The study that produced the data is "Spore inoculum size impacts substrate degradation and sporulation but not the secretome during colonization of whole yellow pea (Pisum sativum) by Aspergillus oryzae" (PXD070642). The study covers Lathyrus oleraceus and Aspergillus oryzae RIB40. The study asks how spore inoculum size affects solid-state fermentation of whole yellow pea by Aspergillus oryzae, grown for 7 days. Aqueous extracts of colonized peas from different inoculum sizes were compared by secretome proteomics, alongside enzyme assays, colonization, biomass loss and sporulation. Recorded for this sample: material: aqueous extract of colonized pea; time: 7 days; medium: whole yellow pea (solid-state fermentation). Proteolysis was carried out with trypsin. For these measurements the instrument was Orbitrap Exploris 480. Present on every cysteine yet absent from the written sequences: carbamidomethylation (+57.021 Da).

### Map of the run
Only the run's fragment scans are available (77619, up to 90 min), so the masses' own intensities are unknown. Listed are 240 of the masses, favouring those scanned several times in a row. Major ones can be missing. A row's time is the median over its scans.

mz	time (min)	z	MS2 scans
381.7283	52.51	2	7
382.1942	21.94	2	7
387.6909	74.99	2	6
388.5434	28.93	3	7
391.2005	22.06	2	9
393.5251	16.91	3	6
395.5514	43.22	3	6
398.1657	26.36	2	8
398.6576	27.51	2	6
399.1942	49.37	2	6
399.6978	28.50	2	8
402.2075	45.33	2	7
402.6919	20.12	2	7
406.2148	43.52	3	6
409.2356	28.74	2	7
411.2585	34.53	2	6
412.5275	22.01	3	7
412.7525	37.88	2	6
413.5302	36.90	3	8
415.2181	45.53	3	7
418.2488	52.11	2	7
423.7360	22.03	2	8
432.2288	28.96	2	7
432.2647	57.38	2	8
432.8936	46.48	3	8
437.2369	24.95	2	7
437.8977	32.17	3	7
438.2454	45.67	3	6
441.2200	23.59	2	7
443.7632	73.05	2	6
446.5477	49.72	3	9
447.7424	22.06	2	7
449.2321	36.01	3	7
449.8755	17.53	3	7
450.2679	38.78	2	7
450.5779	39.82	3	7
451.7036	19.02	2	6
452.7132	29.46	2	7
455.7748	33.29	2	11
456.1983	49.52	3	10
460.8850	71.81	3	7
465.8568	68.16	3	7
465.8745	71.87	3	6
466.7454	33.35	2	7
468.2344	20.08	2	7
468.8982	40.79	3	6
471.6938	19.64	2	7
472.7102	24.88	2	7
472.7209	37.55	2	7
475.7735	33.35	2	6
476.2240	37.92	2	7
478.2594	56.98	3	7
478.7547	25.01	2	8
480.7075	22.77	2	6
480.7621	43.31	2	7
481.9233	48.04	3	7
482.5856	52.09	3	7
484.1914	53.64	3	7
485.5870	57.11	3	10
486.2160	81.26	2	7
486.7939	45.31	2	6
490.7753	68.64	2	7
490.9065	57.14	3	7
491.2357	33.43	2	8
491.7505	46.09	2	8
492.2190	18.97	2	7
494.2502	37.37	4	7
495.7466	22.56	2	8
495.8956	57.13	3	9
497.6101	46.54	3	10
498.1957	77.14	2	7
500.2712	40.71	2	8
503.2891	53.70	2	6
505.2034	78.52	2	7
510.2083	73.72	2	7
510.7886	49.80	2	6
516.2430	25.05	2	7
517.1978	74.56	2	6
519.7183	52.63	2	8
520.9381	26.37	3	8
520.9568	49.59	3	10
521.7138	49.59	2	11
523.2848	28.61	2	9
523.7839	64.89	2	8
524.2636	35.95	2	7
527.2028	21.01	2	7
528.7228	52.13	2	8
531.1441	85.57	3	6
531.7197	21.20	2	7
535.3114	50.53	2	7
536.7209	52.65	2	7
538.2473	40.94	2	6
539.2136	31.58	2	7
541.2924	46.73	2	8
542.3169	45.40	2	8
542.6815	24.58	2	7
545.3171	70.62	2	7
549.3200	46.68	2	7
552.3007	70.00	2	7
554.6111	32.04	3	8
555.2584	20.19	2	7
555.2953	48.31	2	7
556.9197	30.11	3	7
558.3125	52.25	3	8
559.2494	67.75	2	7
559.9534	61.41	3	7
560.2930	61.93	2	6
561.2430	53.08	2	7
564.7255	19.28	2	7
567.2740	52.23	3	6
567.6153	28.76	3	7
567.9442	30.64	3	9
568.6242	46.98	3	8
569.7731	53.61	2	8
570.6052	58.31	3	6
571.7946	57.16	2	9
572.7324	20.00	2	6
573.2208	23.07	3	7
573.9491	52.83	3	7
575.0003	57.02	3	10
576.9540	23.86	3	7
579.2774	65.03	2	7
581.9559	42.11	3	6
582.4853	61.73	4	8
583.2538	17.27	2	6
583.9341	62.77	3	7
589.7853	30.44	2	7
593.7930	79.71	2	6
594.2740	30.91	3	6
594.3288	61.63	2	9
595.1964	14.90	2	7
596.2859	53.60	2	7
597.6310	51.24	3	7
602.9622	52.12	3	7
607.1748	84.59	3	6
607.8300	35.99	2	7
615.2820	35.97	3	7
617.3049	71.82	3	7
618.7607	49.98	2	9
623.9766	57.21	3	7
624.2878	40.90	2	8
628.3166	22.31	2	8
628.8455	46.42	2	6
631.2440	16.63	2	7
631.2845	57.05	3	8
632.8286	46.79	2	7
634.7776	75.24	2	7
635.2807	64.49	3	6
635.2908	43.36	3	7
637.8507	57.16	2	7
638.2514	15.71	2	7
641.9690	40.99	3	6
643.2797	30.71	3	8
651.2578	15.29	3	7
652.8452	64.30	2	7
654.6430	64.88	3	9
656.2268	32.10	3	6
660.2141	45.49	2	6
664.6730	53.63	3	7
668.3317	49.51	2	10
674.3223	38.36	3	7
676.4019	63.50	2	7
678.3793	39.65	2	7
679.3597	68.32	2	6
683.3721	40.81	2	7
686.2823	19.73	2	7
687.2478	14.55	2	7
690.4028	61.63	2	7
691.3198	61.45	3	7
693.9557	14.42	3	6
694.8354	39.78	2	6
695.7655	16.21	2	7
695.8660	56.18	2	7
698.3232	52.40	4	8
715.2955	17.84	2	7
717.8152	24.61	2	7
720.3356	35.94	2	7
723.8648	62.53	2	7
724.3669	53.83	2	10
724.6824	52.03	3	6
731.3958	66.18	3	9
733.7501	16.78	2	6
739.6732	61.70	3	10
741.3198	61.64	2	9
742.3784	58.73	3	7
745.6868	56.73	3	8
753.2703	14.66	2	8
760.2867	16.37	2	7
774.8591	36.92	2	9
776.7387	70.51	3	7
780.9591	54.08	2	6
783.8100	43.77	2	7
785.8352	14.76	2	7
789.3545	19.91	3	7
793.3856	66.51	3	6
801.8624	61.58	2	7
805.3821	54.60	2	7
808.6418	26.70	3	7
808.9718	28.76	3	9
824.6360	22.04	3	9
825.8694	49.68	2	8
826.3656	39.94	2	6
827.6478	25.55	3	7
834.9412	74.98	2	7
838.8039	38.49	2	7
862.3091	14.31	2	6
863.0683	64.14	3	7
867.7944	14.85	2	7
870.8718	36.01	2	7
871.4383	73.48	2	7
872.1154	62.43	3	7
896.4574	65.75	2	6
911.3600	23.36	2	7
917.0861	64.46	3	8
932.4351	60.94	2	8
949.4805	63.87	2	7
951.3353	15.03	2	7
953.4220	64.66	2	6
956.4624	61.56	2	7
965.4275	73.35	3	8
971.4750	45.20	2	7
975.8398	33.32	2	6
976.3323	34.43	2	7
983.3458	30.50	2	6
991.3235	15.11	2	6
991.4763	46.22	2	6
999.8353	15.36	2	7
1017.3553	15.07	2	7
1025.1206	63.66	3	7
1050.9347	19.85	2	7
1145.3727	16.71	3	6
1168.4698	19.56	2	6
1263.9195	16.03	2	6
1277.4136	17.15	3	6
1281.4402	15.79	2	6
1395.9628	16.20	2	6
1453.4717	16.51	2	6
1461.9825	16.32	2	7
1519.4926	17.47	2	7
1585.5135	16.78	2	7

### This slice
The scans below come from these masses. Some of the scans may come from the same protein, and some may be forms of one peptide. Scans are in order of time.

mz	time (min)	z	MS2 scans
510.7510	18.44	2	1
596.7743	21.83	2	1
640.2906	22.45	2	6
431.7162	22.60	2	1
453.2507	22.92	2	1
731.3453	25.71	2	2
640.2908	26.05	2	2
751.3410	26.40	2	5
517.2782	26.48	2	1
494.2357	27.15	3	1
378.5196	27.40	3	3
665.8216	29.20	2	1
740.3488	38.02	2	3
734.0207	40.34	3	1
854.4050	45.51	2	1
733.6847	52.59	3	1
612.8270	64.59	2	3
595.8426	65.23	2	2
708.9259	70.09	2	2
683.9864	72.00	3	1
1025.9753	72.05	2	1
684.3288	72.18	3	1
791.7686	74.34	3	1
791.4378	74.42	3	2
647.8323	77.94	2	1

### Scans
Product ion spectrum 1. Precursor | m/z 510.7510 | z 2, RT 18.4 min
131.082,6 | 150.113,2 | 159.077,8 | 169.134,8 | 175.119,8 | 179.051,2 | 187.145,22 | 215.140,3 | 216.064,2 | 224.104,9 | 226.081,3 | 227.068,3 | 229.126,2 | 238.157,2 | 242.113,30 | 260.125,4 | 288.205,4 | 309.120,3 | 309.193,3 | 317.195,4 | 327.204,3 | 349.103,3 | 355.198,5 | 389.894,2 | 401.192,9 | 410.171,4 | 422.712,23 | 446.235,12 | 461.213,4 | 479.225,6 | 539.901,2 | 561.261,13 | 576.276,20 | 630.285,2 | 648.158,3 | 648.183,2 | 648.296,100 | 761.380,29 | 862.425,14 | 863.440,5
First choice: ASTISDEAAR
Confidence in the match: 99%
Lower-ranked matches: none
Assigned peaks: 131.082 [a(2)]; 159.077 [b(2)]; 175.119 [y(1)]; 187.145 [int TI-CO]; 215.140 [int TI]; 229.126 [y(2)-NH3]; 242.113 [b(3)-H2O]; 260.125 [b(3)]; 317.195 [y(3)]; 355.198 [b(4)-H2O]; 422.712 [y(8)-H2O++]; 446.235 [y(4)]; 561.261 [y(5)]; 630.285 [y(6)-H2O]; 648.296 [y(6)]; 761.380 [y(7)]; 862.425 [y(8)]

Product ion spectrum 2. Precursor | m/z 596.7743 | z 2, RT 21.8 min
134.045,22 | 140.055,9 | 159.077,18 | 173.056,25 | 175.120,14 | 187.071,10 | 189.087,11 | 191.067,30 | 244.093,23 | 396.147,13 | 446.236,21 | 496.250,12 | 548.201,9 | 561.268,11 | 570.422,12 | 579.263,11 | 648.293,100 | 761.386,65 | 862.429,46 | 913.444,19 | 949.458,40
Against scan 1, this peptide measures about 172.05 Da heavier. Recurring here: scan 1's y(1), y(4), y(5), y(6), y(7) and y(8).
First choice: GDASTISDEAAR
Confidence in the match: 99%
Lower-ranked matches: none
Assigned peaks: 159.077 [int AS]; 173.056 [b(2)]; 175.120 [y(1)]; 187.071 [int DA]; 189.087 [int ST]; 244.093 [b(3)]; 446.236 [y(4)]; 561.268 [y(5)]; 648.293 [y(6)]; 761.386 [y(7)]; 862.429 [y(8)]; 949.458 [y(9)]

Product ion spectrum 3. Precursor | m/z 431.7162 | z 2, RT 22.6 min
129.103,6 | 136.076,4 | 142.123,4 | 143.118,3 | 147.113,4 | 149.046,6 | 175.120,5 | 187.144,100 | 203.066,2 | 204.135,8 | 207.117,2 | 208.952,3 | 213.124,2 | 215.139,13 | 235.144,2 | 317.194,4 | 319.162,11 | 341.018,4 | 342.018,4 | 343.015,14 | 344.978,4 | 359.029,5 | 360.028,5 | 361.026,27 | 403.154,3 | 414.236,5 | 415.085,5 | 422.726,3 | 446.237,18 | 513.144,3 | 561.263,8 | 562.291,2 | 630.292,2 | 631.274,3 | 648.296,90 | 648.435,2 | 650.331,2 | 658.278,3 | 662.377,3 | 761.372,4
Compared with scan 1, the neutral mass is about 158.07 Da lighter. Shared peaks include that scan's y(1), y(3), y(4), y(5) and y(6).
First choice: TISDEAAR
Confidence in the match: 99%
Lower-ranked matches: none
Assigned peaks: 175.120 [y(1)]; 187.144 [a(2)]; 203.066 [int SD]; 215.139 [b(2)]; 317.194 [y(3)]; 446.237 [y(4)]; 561.263 [y(5)]; 631.274 [y(6)-NH3]; 648.296 [y(6)]

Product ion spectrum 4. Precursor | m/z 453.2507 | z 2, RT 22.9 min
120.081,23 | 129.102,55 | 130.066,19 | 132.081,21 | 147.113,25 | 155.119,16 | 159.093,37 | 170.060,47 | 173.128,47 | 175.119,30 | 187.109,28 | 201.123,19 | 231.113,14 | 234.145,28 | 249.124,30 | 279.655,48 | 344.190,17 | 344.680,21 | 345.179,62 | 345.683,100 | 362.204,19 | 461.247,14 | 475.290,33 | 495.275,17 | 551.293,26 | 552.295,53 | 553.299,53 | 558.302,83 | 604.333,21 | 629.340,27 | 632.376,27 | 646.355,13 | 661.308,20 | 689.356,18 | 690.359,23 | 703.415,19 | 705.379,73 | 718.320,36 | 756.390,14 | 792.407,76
First choice: LSTELQSK
Confidence in the match: 99%
Lower-ranked matches: none
Assigned peaks: 129.102 [y(1)-H2O]; 147.113 [y(1)]; 173.128 [a(2)]; 201.123 [b(2)]; 234.145 [y(2)]; 344.190 [y(3)-H2O]; 344.680 [y(6)-NH3++]; 345.179 [y(3)-NH3]; 362.204 [y(3)]; 475.290 [y(4)]; 604.333 [y(5)]; 705.379 [y(6)]; 792.407 [y(7)]

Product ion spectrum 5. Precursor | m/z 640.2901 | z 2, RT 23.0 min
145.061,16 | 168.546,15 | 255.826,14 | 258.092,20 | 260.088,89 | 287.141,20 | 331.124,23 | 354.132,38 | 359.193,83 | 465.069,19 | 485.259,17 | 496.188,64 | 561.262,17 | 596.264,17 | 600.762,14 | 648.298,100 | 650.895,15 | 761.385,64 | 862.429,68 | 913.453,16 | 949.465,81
Relative to scan 2, the neutral mass is about 87.03 Da heavier. The peaks in common include scan 2's y(5), y(6), y(7), y(8) and y(9). Moved by the same mass: scan 2's b(2) to 260.088 (b(3) here), b(3) to 331.124 (b(4) here).
First choice: SGDASTISDEAAR
Confidence in the match: 99%
Lower-ranked matches: none
Assigned peaks: 145.061 [b(2)]; 260.088 [b(3)]; 331.124 [b(4)]; 561.262 [y(5)]; 648.298 [y(6)]; 761.385 [y(7)]; 862.429 [y(8)]; 949.465 [y(9)]

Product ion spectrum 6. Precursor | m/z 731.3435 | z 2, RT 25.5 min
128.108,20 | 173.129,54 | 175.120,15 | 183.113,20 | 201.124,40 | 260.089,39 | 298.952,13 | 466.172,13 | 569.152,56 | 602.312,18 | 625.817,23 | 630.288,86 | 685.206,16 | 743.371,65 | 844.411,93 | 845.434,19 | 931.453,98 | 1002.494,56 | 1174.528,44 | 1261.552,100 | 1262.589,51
First choice: VTSGDASTISD[Dehydrated]EAAR
Confidence in the match: 35%
Lower-ranked matches: VTSGDASTIS[Dehydrated]DEAAR (35%); VTSGDASTISDE[Dehydrated]AAR (15%)
The site of the modification is ambiguous.
Assigned peaks (top candidate): 173.129 [a(2)]; 175.120 [y(1)]; 183.113 [b(2)-H2O]; 201.124 [b(2)]; 260.089 [int SGD]; 630.288 [y(6)]; 743.371 [y(7)]; 844.411 [y(8)]; 931.453 [y(9)]; 1002.494 [y(10)]; 1174.528 [y(12)]

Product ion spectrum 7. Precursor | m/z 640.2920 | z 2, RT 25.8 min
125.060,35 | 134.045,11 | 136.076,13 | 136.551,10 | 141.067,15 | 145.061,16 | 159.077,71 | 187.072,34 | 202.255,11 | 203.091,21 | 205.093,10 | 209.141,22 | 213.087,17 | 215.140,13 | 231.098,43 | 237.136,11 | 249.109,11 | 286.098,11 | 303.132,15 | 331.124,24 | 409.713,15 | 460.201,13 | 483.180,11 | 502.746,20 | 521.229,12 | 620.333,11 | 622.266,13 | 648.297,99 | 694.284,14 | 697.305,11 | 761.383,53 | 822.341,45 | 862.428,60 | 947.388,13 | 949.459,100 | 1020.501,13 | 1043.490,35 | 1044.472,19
Same precursor as scan 5, but 3 min later. Shared peaks include scan 5's b(2), b(4), y(6), y(7), y(8) and y(9).
First choice: SGDASTISDEAAR
Confidence in the match: 99%
Lower-ranked matches: none
Assigned peaks: 145.061 [b(2)]; 303.132 [a(4)]; 331.124 [b(4)]; 648.297 [y(6)]; 761.383 [y(7)]; 862.428 [y(8)]; 949.459 [y(9)]; 1020.501 [y(10)]

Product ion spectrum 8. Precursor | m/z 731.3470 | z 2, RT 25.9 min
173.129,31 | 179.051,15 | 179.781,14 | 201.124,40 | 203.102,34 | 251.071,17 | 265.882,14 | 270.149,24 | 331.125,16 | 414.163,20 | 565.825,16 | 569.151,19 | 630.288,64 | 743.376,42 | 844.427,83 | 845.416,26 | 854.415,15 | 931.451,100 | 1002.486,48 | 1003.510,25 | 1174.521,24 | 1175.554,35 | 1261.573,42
First choice: VTSGDASTISD[Dehydrated]EAAR
Confidence in the match: 35%
Lower-ranked matches: VTSGDASTIS[Dehydrated]DEAAR (35%); VTSGDASTISDE[Dehydrated]AAR (15%)
The site of the modification is ambiguous.
Assigned peaks (top candidate): 173.129 [a(2)]; 201.124 [b(2)]; 270.149 [b(3)-H2O]; 331.125 [int SGDA]; 630.288 [y(6)]; 743.376 [y(7)]; 844.427 [y(8)]; 931.451 [y(9)]; 1002.486 [y(10)]; 1174.521 [y(12)]; 1261.573 [y(13)]

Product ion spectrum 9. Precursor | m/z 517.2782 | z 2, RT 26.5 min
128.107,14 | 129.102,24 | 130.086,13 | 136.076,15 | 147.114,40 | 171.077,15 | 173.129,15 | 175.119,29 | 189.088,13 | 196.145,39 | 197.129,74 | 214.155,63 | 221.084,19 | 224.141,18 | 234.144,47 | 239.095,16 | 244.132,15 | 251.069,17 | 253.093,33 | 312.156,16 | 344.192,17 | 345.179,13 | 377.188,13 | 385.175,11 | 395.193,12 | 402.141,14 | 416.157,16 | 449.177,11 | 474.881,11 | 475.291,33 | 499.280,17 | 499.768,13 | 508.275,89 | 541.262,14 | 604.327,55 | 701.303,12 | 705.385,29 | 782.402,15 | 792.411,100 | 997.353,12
Against scan 4, the neutral mass is about 128.05 Da heavier. The peaks in common include that scan's y(1), y(2), y(4), y(5), y(6) and y(7).
First choice: QLSTELQSK
Confidence in the match: 99%
Lower-ranked matches: none
Assigned peaks: 129.102 [y(1)-H2O]; 130.086 [y(1)-NH3]; 147.114 [y(1)]; 171.077 [int ST-H2O]; 189.088 [int ST]; 214.155 [a(2)]; 224.141 [b(2)-H2O]; 234.144 [y(2)]; 312.156 [b(3)-NH3]; 344.192 [y(3)-H2O]; 345.179 [y(3)-NH3]; 475.291 [y(4)]; 508.275 [prec-H2O++]; 541.262 [b(5)-H2O]; 604.327 [y(5)]; 705.385 [y(6)]; 782.402 [b(7)-H2O]; 792.411 [y(7)]

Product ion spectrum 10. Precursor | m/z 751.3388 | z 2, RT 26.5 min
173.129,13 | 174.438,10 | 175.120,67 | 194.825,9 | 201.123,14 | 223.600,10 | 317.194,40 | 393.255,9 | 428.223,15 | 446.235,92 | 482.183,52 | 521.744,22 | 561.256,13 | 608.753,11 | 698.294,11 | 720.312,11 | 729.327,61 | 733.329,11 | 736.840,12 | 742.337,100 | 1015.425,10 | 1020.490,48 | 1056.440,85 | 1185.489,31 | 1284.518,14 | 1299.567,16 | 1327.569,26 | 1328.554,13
First choice: VTSGDASTISDEAAR plus a sodium ion in place of a proton (+21.982 Da), site not determined
Confidence in the match: 40%
Lower-ranked matches: none
Assigned peaks: 173.129 [a(2)]; 175.120 [y(1)]; 201.123 [b(2)]; 317.194 [y(3)]; 428.223 [y(4)-H2O]; 446.235 [y(4)]; 482.183 [b(5)]; 561.256 [y(5)]; 742.337 [prec-H2O++]; 1020.490 [y(10)]; 1056.440 [b(11)]; 1185.489 [b(12)]; 1284.518 [y(13)-NH3]; 1299.567 [a(14)]; 1327.569 [b(14)]

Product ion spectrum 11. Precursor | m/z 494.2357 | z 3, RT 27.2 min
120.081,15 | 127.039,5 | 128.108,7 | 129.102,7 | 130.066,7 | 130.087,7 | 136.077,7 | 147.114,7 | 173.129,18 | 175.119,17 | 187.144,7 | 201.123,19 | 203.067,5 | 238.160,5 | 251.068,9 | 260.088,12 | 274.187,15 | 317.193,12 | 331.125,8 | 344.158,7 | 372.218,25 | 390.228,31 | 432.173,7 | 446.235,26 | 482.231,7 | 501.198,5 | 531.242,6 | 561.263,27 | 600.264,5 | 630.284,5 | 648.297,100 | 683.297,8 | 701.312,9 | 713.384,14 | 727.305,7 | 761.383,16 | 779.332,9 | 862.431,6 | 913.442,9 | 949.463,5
First choice: VTSGDASTISDEAAR as its M+1 isotope
Confidence in the match: 99%
Lower-ranked matches: none
Assigned peaks: 173.129 [a(2)]; 175.119 [y(1)]; 201.123 [b(2)]; 203.067 [int SD]; 260.088 [int SGD]; 317.193 [y(3)]; 331.125 [int SGDA]; 446.235 [y(4)]; 531.242 [b(6)]; 561.263 [y(5)]; 600.264 [b(7)-H2O]; 630.284 [y(6)-H2O]; 648.297 [y(6)]; 701.312 [b(8)-H2O]; 761.383 [y(7)]; 862.431 [y(8)]; 949.463 [y(9)]

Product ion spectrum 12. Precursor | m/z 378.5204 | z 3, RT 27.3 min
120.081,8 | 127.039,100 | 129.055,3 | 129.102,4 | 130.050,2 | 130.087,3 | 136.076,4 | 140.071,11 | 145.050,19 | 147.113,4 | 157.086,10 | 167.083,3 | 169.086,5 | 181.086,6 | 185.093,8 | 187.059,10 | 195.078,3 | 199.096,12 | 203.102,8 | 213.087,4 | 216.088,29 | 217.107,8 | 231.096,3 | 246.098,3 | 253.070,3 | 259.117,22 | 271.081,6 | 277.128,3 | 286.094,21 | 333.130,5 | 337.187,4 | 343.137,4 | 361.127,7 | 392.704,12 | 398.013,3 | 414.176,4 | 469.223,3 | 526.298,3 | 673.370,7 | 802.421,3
First choice: ETTEFEHIK
Confidence in the match: 99%
Lower-ranked matches: none
Assigned peaks: 120.081 [imm F]; 129.102 [y(1)-H2O]; 130.087 [y(1)-NH3]; 147.113 [y(1)]; 203.102 [a(2)]; 213.087 [b(2)-H2O]; 231.096 [b(2)]; 337.187 [y(5)++]; 392.704 [y(6)-H2O++]; 526.298 [y(4)]; 673.370 [y(5)]; 802.421 [y(6)]

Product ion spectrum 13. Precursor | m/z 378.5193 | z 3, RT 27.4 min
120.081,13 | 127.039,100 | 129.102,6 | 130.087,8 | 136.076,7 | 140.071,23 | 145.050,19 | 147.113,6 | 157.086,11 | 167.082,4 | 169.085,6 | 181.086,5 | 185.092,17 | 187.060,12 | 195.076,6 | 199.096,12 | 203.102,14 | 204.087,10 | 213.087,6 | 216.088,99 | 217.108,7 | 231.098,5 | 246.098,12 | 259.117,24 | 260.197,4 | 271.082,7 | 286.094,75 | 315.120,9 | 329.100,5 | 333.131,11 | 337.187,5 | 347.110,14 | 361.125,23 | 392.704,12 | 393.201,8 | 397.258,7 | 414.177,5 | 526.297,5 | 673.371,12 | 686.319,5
The same precursor as scan 12 and at about the same time. Shared peaks include that scan's b(2), y(1), y(4), y(5) and y(5)++.
First choice: ETTEFEHIK
Confidence in the match: 99%
Lower-ranked matches: none
Assigned peaks: 120.081 [imm F]; 129.102 [y(1)-H2O]; 130.087 [y(1)-NH3]; 147.113 [y(1)]; 203.102 [a(2)]; 213.087 [b(2)-H2O]; 231.098 [b(2)]; 260.197 [y(2)]; 337.187 [y(5)++]; 392.704 [y(6)-H2O++]; 397.258 [y(3)]; 526.297 [y(4)]; 673.371 [y(5)]

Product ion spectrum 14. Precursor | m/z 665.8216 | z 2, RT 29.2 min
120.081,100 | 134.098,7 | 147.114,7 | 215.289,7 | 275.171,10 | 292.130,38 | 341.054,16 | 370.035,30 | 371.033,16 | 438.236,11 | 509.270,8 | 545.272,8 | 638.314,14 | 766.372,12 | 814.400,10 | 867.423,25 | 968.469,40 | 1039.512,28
First choice: SGFATTQEAYQK
Confidence in the match: 90%
Lower-ranked matches: none
Assigned peaks: 120.081 [imm F]; 147.114 [y(1)]; 275.171 [y(2)]; 292.130 [b(3)]; 438.236 [y(3)]; 509.270 [y(4)]; 638.314 [y(5)]; 766.372 [y(6)]; 867.423 [y(7)]; 968.469 [y(8)]; 1039.512 [y(9)]

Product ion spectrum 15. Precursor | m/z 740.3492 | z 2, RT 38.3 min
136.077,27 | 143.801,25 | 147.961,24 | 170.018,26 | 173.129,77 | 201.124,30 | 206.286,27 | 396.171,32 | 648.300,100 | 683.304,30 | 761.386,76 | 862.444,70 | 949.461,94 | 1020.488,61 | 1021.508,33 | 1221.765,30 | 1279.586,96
Relative to scan 7, this peptide measures about 200.11 Da heavier. The peaks in common include scan 7's y(6), y(7), y(8), y(9) and y(10).
First choice: VTSGDASTISDEAAR
Confidence in the match: 90%
Lower-ranked matches: none
Assigned peaks: 173.129 [a(2)]; 201.124 [b(2)]; 648.300 [y(6)]; 761.386 [y(7)]; 862.444 [y(8)]; 949.461 [y(9)]; 1020.488 [y(10)]; 1279.586 [y(13)]

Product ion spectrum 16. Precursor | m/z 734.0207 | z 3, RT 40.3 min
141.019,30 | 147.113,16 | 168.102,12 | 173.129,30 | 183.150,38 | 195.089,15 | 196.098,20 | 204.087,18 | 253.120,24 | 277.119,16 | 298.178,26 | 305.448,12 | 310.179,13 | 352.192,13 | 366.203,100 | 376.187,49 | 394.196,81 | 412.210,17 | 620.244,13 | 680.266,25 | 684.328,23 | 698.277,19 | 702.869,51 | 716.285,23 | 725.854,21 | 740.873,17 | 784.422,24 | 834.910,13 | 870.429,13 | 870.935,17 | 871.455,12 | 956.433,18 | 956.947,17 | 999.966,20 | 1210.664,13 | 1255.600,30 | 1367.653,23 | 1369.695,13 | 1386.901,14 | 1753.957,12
First choice: VTSGDASTISDEAARLDAEYK as its M+1 isotope
Confidence in the match: 90%
Lower-ranked matches: none
Assigned peaks: 147.113 [y(1)]; 173.129 [a(2)]; 310.179 [y(2)]; 684.328 [y(12)++]; 740.873 [y(13)++]; 834.910 [y(15)++]; 870.429 [y(16)++]; 870.935 [y(16)++ 13C]; 999.966 [y(19)++]; 1367.653 [y(12)]

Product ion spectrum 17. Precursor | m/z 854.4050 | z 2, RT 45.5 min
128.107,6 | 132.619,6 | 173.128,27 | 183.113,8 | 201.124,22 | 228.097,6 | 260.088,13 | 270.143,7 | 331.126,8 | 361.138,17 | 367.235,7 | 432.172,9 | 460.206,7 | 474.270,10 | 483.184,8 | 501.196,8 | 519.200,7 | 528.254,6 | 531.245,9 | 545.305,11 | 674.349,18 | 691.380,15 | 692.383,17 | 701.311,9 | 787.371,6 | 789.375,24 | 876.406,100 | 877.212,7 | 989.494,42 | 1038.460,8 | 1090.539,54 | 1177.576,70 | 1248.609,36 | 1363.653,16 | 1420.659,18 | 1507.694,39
Compared with scan 15, the neutral mass is about 228.11 Da heavier. The peaks in common include that scan's b(2). Shifted by that mass: that scan's y(6) to 876.406 (y(8) here), y(7) to 989.494 (y(9) here), y(8) to 1090.539 (y(10) here), y(9) to 1177.576 (y(11) here), y(10) to 1248.609 (y(12) here).
First choice: VTSGDASTISDEAARLD
Confidence in the match: 99%
Lower-ranked matches: none
Assigned peaks: 173.128 [a(2)]; 183.113 [b(2)-H2O]; 201.124 [b(2)]; 260.088 [int SGD]; 270.143 [b(3)-H2O]; 331.126 [int SGDA]; 361.138 [int TSGD]; 460.206 [b(5)]; 474.270 [y(4)]; 531.245 [b(6)]; 545.305 [y(5)]; 674.349 [y(6)]; 701.311 [b(8)-H2O]; 789.375 [y(7)]; 876.406 [y(8)]; 989.494 [y(9)]; 1090.539 [y(10)]; 1177.576 [y(11)]; 1248.609 [y(12)]; 1363.653 [y(13)]; 1420.659 [y(14)]; 1507.694 [y(15)]

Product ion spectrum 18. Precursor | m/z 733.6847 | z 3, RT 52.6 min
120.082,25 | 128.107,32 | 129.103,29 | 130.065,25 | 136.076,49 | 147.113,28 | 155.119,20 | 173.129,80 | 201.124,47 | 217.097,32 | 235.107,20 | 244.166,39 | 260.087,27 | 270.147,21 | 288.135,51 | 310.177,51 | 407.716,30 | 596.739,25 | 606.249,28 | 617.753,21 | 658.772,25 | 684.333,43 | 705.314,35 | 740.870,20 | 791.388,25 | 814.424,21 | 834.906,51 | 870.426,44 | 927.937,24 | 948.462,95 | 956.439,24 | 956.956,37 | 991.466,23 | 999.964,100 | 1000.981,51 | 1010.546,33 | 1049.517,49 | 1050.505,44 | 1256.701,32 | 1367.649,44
First choice: VTSGDASTISDEAARLDAEYK
Confidence in the match: 99%
Lower-ranked matches: none
Assigned peaks: 129.103 [y(1)-H2O]; 136.076 [imm Y]; 147.113 [y(1)]; 173.129 [a(2)]; 201.124 [b(2)]; 260.087 [int SGD]; 270.147 [b(3)-H2O]; 310.177 [y(2)]; 684.333 [y(12)++]; 740.870 [y(13)++]; 791.388 [y(14)++]; 834.906 [y(15)++]; 870.426 [y(16)++]; 927.937 [y(17)++]; 948.462 [y(8)-NH3]; 956.439 [y(18)++]; 991.466 [y(19)-NH3++]; 999.964 [y(19)++]; 1050.505 [y(20)++]; 1367.649 [y(12)]

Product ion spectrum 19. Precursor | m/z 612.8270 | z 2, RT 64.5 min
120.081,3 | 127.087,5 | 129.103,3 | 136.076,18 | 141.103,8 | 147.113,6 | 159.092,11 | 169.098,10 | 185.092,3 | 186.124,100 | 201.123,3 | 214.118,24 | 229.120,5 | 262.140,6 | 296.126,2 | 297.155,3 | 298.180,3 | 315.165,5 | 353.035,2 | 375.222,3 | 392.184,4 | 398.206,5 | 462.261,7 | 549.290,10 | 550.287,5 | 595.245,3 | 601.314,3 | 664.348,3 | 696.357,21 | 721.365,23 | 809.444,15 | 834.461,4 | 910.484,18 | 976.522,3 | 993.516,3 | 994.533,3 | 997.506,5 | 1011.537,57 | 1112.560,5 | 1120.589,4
First choice: NVTTLFSSLDK
Confidence in the match: 99%
Lower-ranked matches: none
Assigned peaks: 120.081 [imm F]; 129.103 [y(1)-H2O]; 147.113 [y(1)]; 186.124 [a(2)]; 201.123 [int VT]; 214.118 [b(2)]; 229.120 [int LD]; 262.140 [y(2)]; 297.155 [b(3)-H2O]; 315.165 [b(3)]; 375.222 [y(3)]; 398.206 [b(4)-H2O]; 462.261 [y(4)]; 549.290 [y(5)]; 696.357 [y(6)]; 809.444 [y(7)]; 910.484 [y(8)]; 993.516 [y(9)-H2O]; 1011.537 [y(9)]

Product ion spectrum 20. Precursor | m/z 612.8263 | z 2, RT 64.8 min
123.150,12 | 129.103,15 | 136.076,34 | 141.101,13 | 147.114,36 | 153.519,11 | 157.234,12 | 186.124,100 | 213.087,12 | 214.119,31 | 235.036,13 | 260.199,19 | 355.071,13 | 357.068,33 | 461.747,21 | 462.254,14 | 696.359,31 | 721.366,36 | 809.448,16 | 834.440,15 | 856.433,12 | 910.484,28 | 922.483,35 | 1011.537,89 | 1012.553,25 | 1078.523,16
The same precursor as scan 19 and at about the same time. Shared peaks include that scan's b(2), y(1), y(4), y(6), y(7), y(8) and y(9).
First choice: NVTTLFSSLDK
Confidence in the match: 99%
Lower-ranked matches: none
Assigned peaks: 129.103 [y(1)-H2O]; 147.114 [y(1)]; 186.124 [a(2)]; 214.119 [b(2)]; 462.254 [y(4)]; 696.359 [y(6)]; 809.448 [y(7)]; 910.484 [y(8)]; 1011.537 [y(9)]; 1078.523 [b(10)]

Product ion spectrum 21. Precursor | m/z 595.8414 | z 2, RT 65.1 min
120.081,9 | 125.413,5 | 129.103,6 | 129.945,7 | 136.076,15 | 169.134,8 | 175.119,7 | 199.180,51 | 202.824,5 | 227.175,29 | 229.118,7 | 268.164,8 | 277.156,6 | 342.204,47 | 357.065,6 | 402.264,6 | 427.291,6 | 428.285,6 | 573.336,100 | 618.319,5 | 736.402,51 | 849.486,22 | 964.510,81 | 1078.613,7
First choice: LLDLYPTSLR
Confidence in the match: 99%
Lower-ranked matches: none
Assigned peaks: 136.076 [imm Y]; 175.119 [y(1)]; 199.180 [a(2)]; 227.175 [b(2)]; 229.118 [int LD]; 277.156 [int LY]; 342.204 [b(3)]; 573.336 [y(5)]; 736.402 [y(6)]; 849.486 [y(7)]; 964.510 [y(8)]

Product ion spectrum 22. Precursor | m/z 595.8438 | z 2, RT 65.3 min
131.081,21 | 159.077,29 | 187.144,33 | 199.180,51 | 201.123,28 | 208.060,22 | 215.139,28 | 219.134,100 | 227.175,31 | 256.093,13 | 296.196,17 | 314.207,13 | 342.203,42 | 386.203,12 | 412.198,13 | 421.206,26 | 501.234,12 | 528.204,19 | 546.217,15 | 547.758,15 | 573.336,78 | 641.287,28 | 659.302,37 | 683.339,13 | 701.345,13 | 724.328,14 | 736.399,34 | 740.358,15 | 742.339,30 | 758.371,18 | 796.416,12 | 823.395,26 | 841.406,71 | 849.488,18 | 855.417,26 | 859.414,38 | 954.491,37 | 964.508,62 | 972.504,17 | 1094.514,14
Same precursor as scan 21 and at about the same time. Shared peaks include scan 21's b(2), b(3), y(5), y(6), y(7) and y(8).
First choice: LLDLYPTSLR
Confidence in the match: 80%
Lower-ranked matches: none
Assigned peaks: 199.180 [a(2)]; 227.175 [b(2)]; 314.207 [a(3)]; 342.203 [b(3)]; 573.336 [y(5)]; 736.399 [y(6)]; 849.488 [y(7)]; 964.508 [y(8)]

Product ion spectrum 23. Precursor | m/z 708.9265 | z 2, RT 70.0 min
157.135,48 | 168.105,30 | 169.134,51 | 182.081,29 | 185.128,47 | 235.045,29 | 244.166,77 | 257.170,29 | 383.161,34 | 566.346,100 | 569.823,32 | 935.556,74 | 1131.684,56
First choice: AITPVGPVPDILPK
Confidence in the match: 90%
Lower-ranked matches: none
Assigned peaks: 157.135 [a(2)]; 185.128 [b(2)]; 244.166 [y(2)]; 566.346 [y(11)++]; 935.556 [y(9)]; 1131.684 [y(11)]

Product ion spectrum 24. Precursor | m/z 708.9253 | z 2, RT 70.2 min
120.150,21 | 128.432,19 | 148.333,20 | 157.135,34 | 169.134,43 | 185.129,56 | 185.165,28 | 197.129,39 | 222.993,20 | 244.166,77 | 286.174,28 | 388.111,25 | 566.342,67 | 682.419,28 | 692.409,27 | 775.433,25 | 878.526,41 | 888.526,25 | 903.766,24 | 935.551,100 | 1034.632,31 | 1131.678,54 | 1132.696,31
Same precursor as scan 23 and at about the same time. Shared peaks include that scan's b(2), y(2), y(9), y(11) and y(11)++.
First choice: AITPVGPVPDILPK
Confidence in the match: 99%
Lower-ranked matches: none
Assigned peaks: 157.135 [a(2)]; 169.134 [int PV-CO]; 185.129 [b(2)]; 197.129 [int PV]; 244.166 [y(2)]; 286.174 [b(3)]; 566.342 [y(11)++]; 682.419 [y(6)]; 878.526 [y(8)]; 935.551 [y(9)]; 1034.632 [y(10)]; 1131.678 [y(11)]

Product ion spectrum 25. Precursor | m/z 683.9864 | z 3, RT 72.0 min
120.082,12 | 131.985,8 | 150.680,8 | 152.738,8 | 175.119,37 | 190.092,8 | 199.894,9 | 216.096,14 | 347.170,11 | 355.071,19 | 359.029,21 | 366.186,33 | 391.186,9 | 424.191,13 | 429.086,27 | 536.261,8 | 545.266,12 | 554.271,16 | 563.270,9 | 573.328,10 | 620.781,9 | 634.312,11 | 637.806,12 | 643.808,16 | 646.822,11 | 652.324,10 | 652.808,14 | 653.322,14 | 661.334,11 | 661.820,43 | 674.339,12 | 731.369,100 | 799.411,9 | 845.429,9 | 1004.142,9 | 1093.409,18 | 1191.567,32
First choice: M[Oxidation]LYYEFDDLLPANSSQK
Confidence in the match: 90%
Lower-ranked matches: none
Assigned peaks: 120.082 [imm F]; 366.186 [y(7)++]; 424.191 [b(3)]; 545.266 [y(5)-H2O]; 563.270 [y(5)]; 634.312 [y(6)]; 731.369 [y(7)]; 1093.409 [b(8)]

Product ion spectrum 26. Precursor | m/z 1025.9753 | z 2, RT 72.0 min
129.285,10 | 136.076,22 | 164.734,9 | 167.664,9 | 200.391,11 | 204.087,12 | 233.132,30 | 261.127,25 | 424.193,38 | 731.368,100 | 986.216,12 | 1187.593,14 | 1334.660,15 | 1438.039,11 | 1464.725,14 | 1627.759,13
First choice: M[Oxidation]LYYEFDDLLPANSSQK as its M+1 isotope
Confidence in the match: 90%
Lower-ranked matches: none
Assigned peaks: 136.076 [imm Y]; 233.132 [a(2)]; 261.127 [b(2)]; 424.193 [b(3)]; 731.368 [y(7)]; 1187.593 [y(11)]; 1334.660 [y(12)]

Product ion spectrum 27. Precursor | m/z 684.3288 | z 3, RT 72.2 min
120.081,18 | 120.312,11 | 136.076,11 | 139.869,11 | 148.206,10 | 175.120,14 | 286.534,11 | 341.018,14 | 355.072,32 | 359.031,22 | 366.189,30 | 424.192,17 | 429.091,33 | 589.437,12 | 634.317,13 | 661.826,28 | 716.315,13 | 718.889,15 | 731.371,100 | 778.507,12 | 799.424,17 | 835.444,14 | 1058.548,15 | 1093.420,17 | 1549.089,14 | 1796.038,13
First choice: M[Oxidation]LYYEFDDLLPANSSQK as its M+1 isotope
Confidence in the match: 75%
Lower-ranked matches: none
Assigned peaks: 120.081 [imm F]; 136.076 [imm Y]; 366.189 [y(7)++]; 424.192 [b(3)]; 634.317 [y(6)]; 731.371 [y(7)]; 1093.420 [b(8)]

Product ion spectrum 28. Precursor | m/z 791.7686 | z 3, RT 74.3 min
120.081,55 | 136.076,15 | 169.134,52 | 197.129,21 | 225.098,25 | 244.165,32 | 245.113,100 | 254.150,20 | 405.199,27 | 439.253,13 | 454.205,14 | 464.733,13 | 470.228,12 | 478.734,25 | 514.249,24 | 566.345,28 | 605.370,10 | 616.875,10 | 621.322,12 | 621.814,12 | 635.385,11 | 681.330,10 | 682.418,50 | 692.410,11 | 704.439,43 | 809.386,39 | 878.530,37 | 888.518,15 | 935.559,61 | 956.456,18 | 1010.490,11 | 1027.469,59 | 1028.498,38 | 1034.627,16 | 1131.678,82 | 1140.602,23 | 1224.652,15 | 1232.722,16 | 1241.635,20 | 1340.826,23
First choice: SHTQINQFAITPVGPVPDILPK as its M+1 isotope
Confidence in the match: 99%
Lower-ranked matches: none
Assigned peaks: 120.081 [imm F]; 169.134 [int PV-CO]; 197.129 [int PV]; 225.098 [b(2)]; 244.165 [y(2)]; 254.150 [int PVG]; 405.199 [b(7)++]; 439.253 [int PDIL]; 454.205 [b(4)]; 470.228 [b(8)-NH3++]; 478.734 [b(8)++]; 514.249 [b(9)++]; 566.345 [y(11)++]; 616.875 [y(12)++]; 621.322 [b(11)++]; 681.330 [b(6)]; 682.418 [y(6)]; 809.386 [b(7)]; 878.530 [y(8)]; 935.559 [y(9)]; 956.456 [b(8)]; 1034.627 [y(10)]; 1131.678 [y(11)]; 1140.602 [b(10)]; 1232.722 [y(12)]; 1241.635 [b(11)]

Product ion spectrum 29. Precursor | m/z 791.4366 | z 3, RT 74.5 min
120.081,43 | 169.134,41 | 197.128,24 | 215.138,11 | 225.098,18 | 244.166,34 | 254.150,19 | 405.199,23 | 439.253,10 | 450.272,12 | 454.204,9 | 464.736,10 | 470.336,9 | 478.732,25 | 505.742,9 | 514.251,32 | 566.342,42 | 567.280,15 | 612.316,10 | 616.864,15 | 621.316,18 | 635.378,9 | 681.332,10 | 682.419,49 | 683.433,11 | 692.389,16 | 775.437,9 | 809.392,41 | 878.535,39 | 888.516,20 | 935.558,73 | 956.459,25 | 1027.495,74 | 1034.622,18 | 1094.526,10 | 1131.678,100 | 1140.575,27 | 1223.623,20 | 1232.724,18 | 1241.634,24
Against scan 23, the neutral mass is about 955.45 Da heavier. Shared peaks include scan 23's y(2), y(9), y(11) and y(11)++. Moved by the same mass: scan 23's b(2) to 1140.575 (b(10) here).
First choice: SHTQINQFAITPVGPVPDILPK
Confidence in the match: 99%
Lower-ranked matches: none
Assigned peaks: 120.081 [imm F]; 169.134 [int PV-CO]; 197.128 [int PV]; 215.138 [int IT]; 225.098 [b(2)]; 244.166 [y(2)]; 254.150 [int PVG]; 405.199 [b(7)++]; 439.253 [int PDIL]; 450.272 [int PVGPV]; 454.204 [b(4)]; 470.336 [y(4)]; 478.732 [b(8)++]; 505.742 [b(9)-NH3++]; 514.251 [b(9)++]; 566.342 [y(11)++]; 612.316 [b(11)-H2O++]; 616.864 [y(12)++]; 621.316 [b(11)++]; 635.378 [int PVPDIL]; 681.332 [b(6)]; 682.419 [y(6)]; 809.392 [b(7)]; 878.535 [y(8)]; 935.558 [y(9)]; 956.459 [b(8)]; 1027.495 [b(9)]; 1034.622 [y(10)]; 1131.678 [y(11)]; 1140.575 [b(10)]; 1223.623 [b(11)-H2O]; 1232.724 [y(12)]; 1241.634 [b(11)]

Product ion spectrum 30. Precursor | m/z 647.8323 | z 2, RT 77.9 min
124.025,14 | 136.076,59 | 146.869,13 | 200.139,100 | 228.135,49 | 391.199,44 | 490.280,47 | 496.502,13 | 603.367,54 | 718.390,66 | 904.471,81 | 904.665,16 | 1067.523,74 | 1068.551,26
First choice: NLYWDIPAFR
Confidence in the match: 99%
Lower-ranked matches: none
Assigned peaks: 136.076 [imm Y]; 200.139 [a(2)]; 228.135 [b(2)]; 391.199 [b(3)]; 490.280 [y(4)]; 603.367 [y(5)]; 718.390 [y(6)]; 904.471 [y(7)]

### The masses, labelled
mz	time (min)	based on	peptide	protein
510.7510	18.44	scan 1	ASTISDEAAR	Cell wall mannoprotein 1 (Q2UGK8)
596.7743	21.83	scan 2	GDASTISDEAAR	Cell wall mannoprotein 1 (Q2UGK8)
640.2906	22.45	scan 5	SGDASTISDEAAR	Cell wall mannoprotein 1 (Q2UGK8)
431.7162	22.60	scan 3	TISDEAAR	Cell wall mannoprotein 1 (Q2UGK8)
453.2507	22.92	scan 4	LSTELQSK	Cell wall mannoprotein 1 (Q2UGK8)
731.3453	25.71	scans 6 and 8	VTSGDASTISD[Dehydrated]EAAR (site uncertain)	Cell wall mannoprotein 1 (Q2UGK8)
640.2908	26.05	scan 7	SGDASTISDEAAR	Cell wall mannoprotein 1 (Q2UGK8)
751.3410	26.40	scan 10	VTSGDASTISDEAAR, carrying a sodium ion in place of a proton (+21.982 Da) at an undetermined site (only a guess)	Cell wall mannoprotein 1 (Q2UGK8), if the peptide is right
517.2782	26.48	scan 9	QLSTELQSK	Cell wall mannoprotein 1 (Q2UGK8)
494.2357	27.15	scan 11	VTSGDASTISDEAAR as its M+1 isotope	Cell wall mannoprotein 1 (Q2UGK8)
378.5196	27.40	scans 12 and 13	ETTEFEHIK	DNA, SC012 (Q2UDA9)
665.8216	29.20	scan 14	SGFATTQEAYQK	DNA, SC012 (Q2UDA9)
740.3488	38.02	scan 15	VTSGDASTISDEAAR	Cell wall mannoprotein 1 (Q2UGK8)
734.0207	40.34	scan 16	VTSGDASTISDEAARLDAEYK as its M+1 isotope	Cell wall mannoprotein 1 (Q2UGK8)
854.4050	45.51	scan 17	VTSGDASTISDEAARLD	Cell wall mannoprotein 1 (Q2UGK8)
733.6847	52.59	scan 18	VTSGDASTISDEAARLDAEYK	Cell wall mannoprotein 1 (Q2UGK8)
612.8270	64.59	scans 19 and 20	NVTTLFSSLDK	DNA, SC012 (Q2UDA9)
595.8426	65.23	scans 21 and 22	LLDLYPTSLR	DNA, SC012 (Q2UDA9)
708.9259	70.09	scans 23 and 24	AITPVGPVPDILPK	DNA, SC012 (Q2UDA9)
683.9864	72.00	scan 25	M[Oxidation]LYYEFDDLLPANSSQK	DNA, SC012 (Q2UDA9)
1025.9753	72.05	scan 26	M[Oxidation]LYYEFDDLLPANSSQK as its M+1 isotope	DNA, SC012 (Q2UDA9)
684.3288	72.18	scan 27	M[Oxidation]LYYEFDDLLPANSSQK as its M+1 isotope (uncertain)	DNA, SC012 (Q2UDA9), if the peptide is right
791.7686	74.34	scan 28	SHTQINQFAITPVGPVPDILPK as its M+1 isotope	DNA, SC012 (Q2UDA9)
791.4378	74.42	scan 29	SHTQINQFAITPVGPVPDILPK	DNA, SC012 (Q2UDA9)
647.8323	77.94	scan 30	NLYWDIPAFR	DNA, SC012 (Q2UDA9)

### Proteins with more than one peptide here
- Scans 1, 2, 3, 4, 5, 6, 7, 8, 9, 11, 15, 16, 17 and 18: 9 peptides of Cell wall mannoprotein 1 (AO090023000804, Q2UGK8). These scans cover residues 191-220 of its 227 residues. Scan 10 may belong here too.
- Scans 12, 13, 14, 19, 20, 21, 23, 24, 25, 26, 28, 29 and 30: 8 peptides of DNA, SC012 (AO090012000247, Q2UDA9). These scans cover residues 1-27, 48-70, 117-135 and 141-162 of its 174 residues. Scans 22 and 27 may belong here too.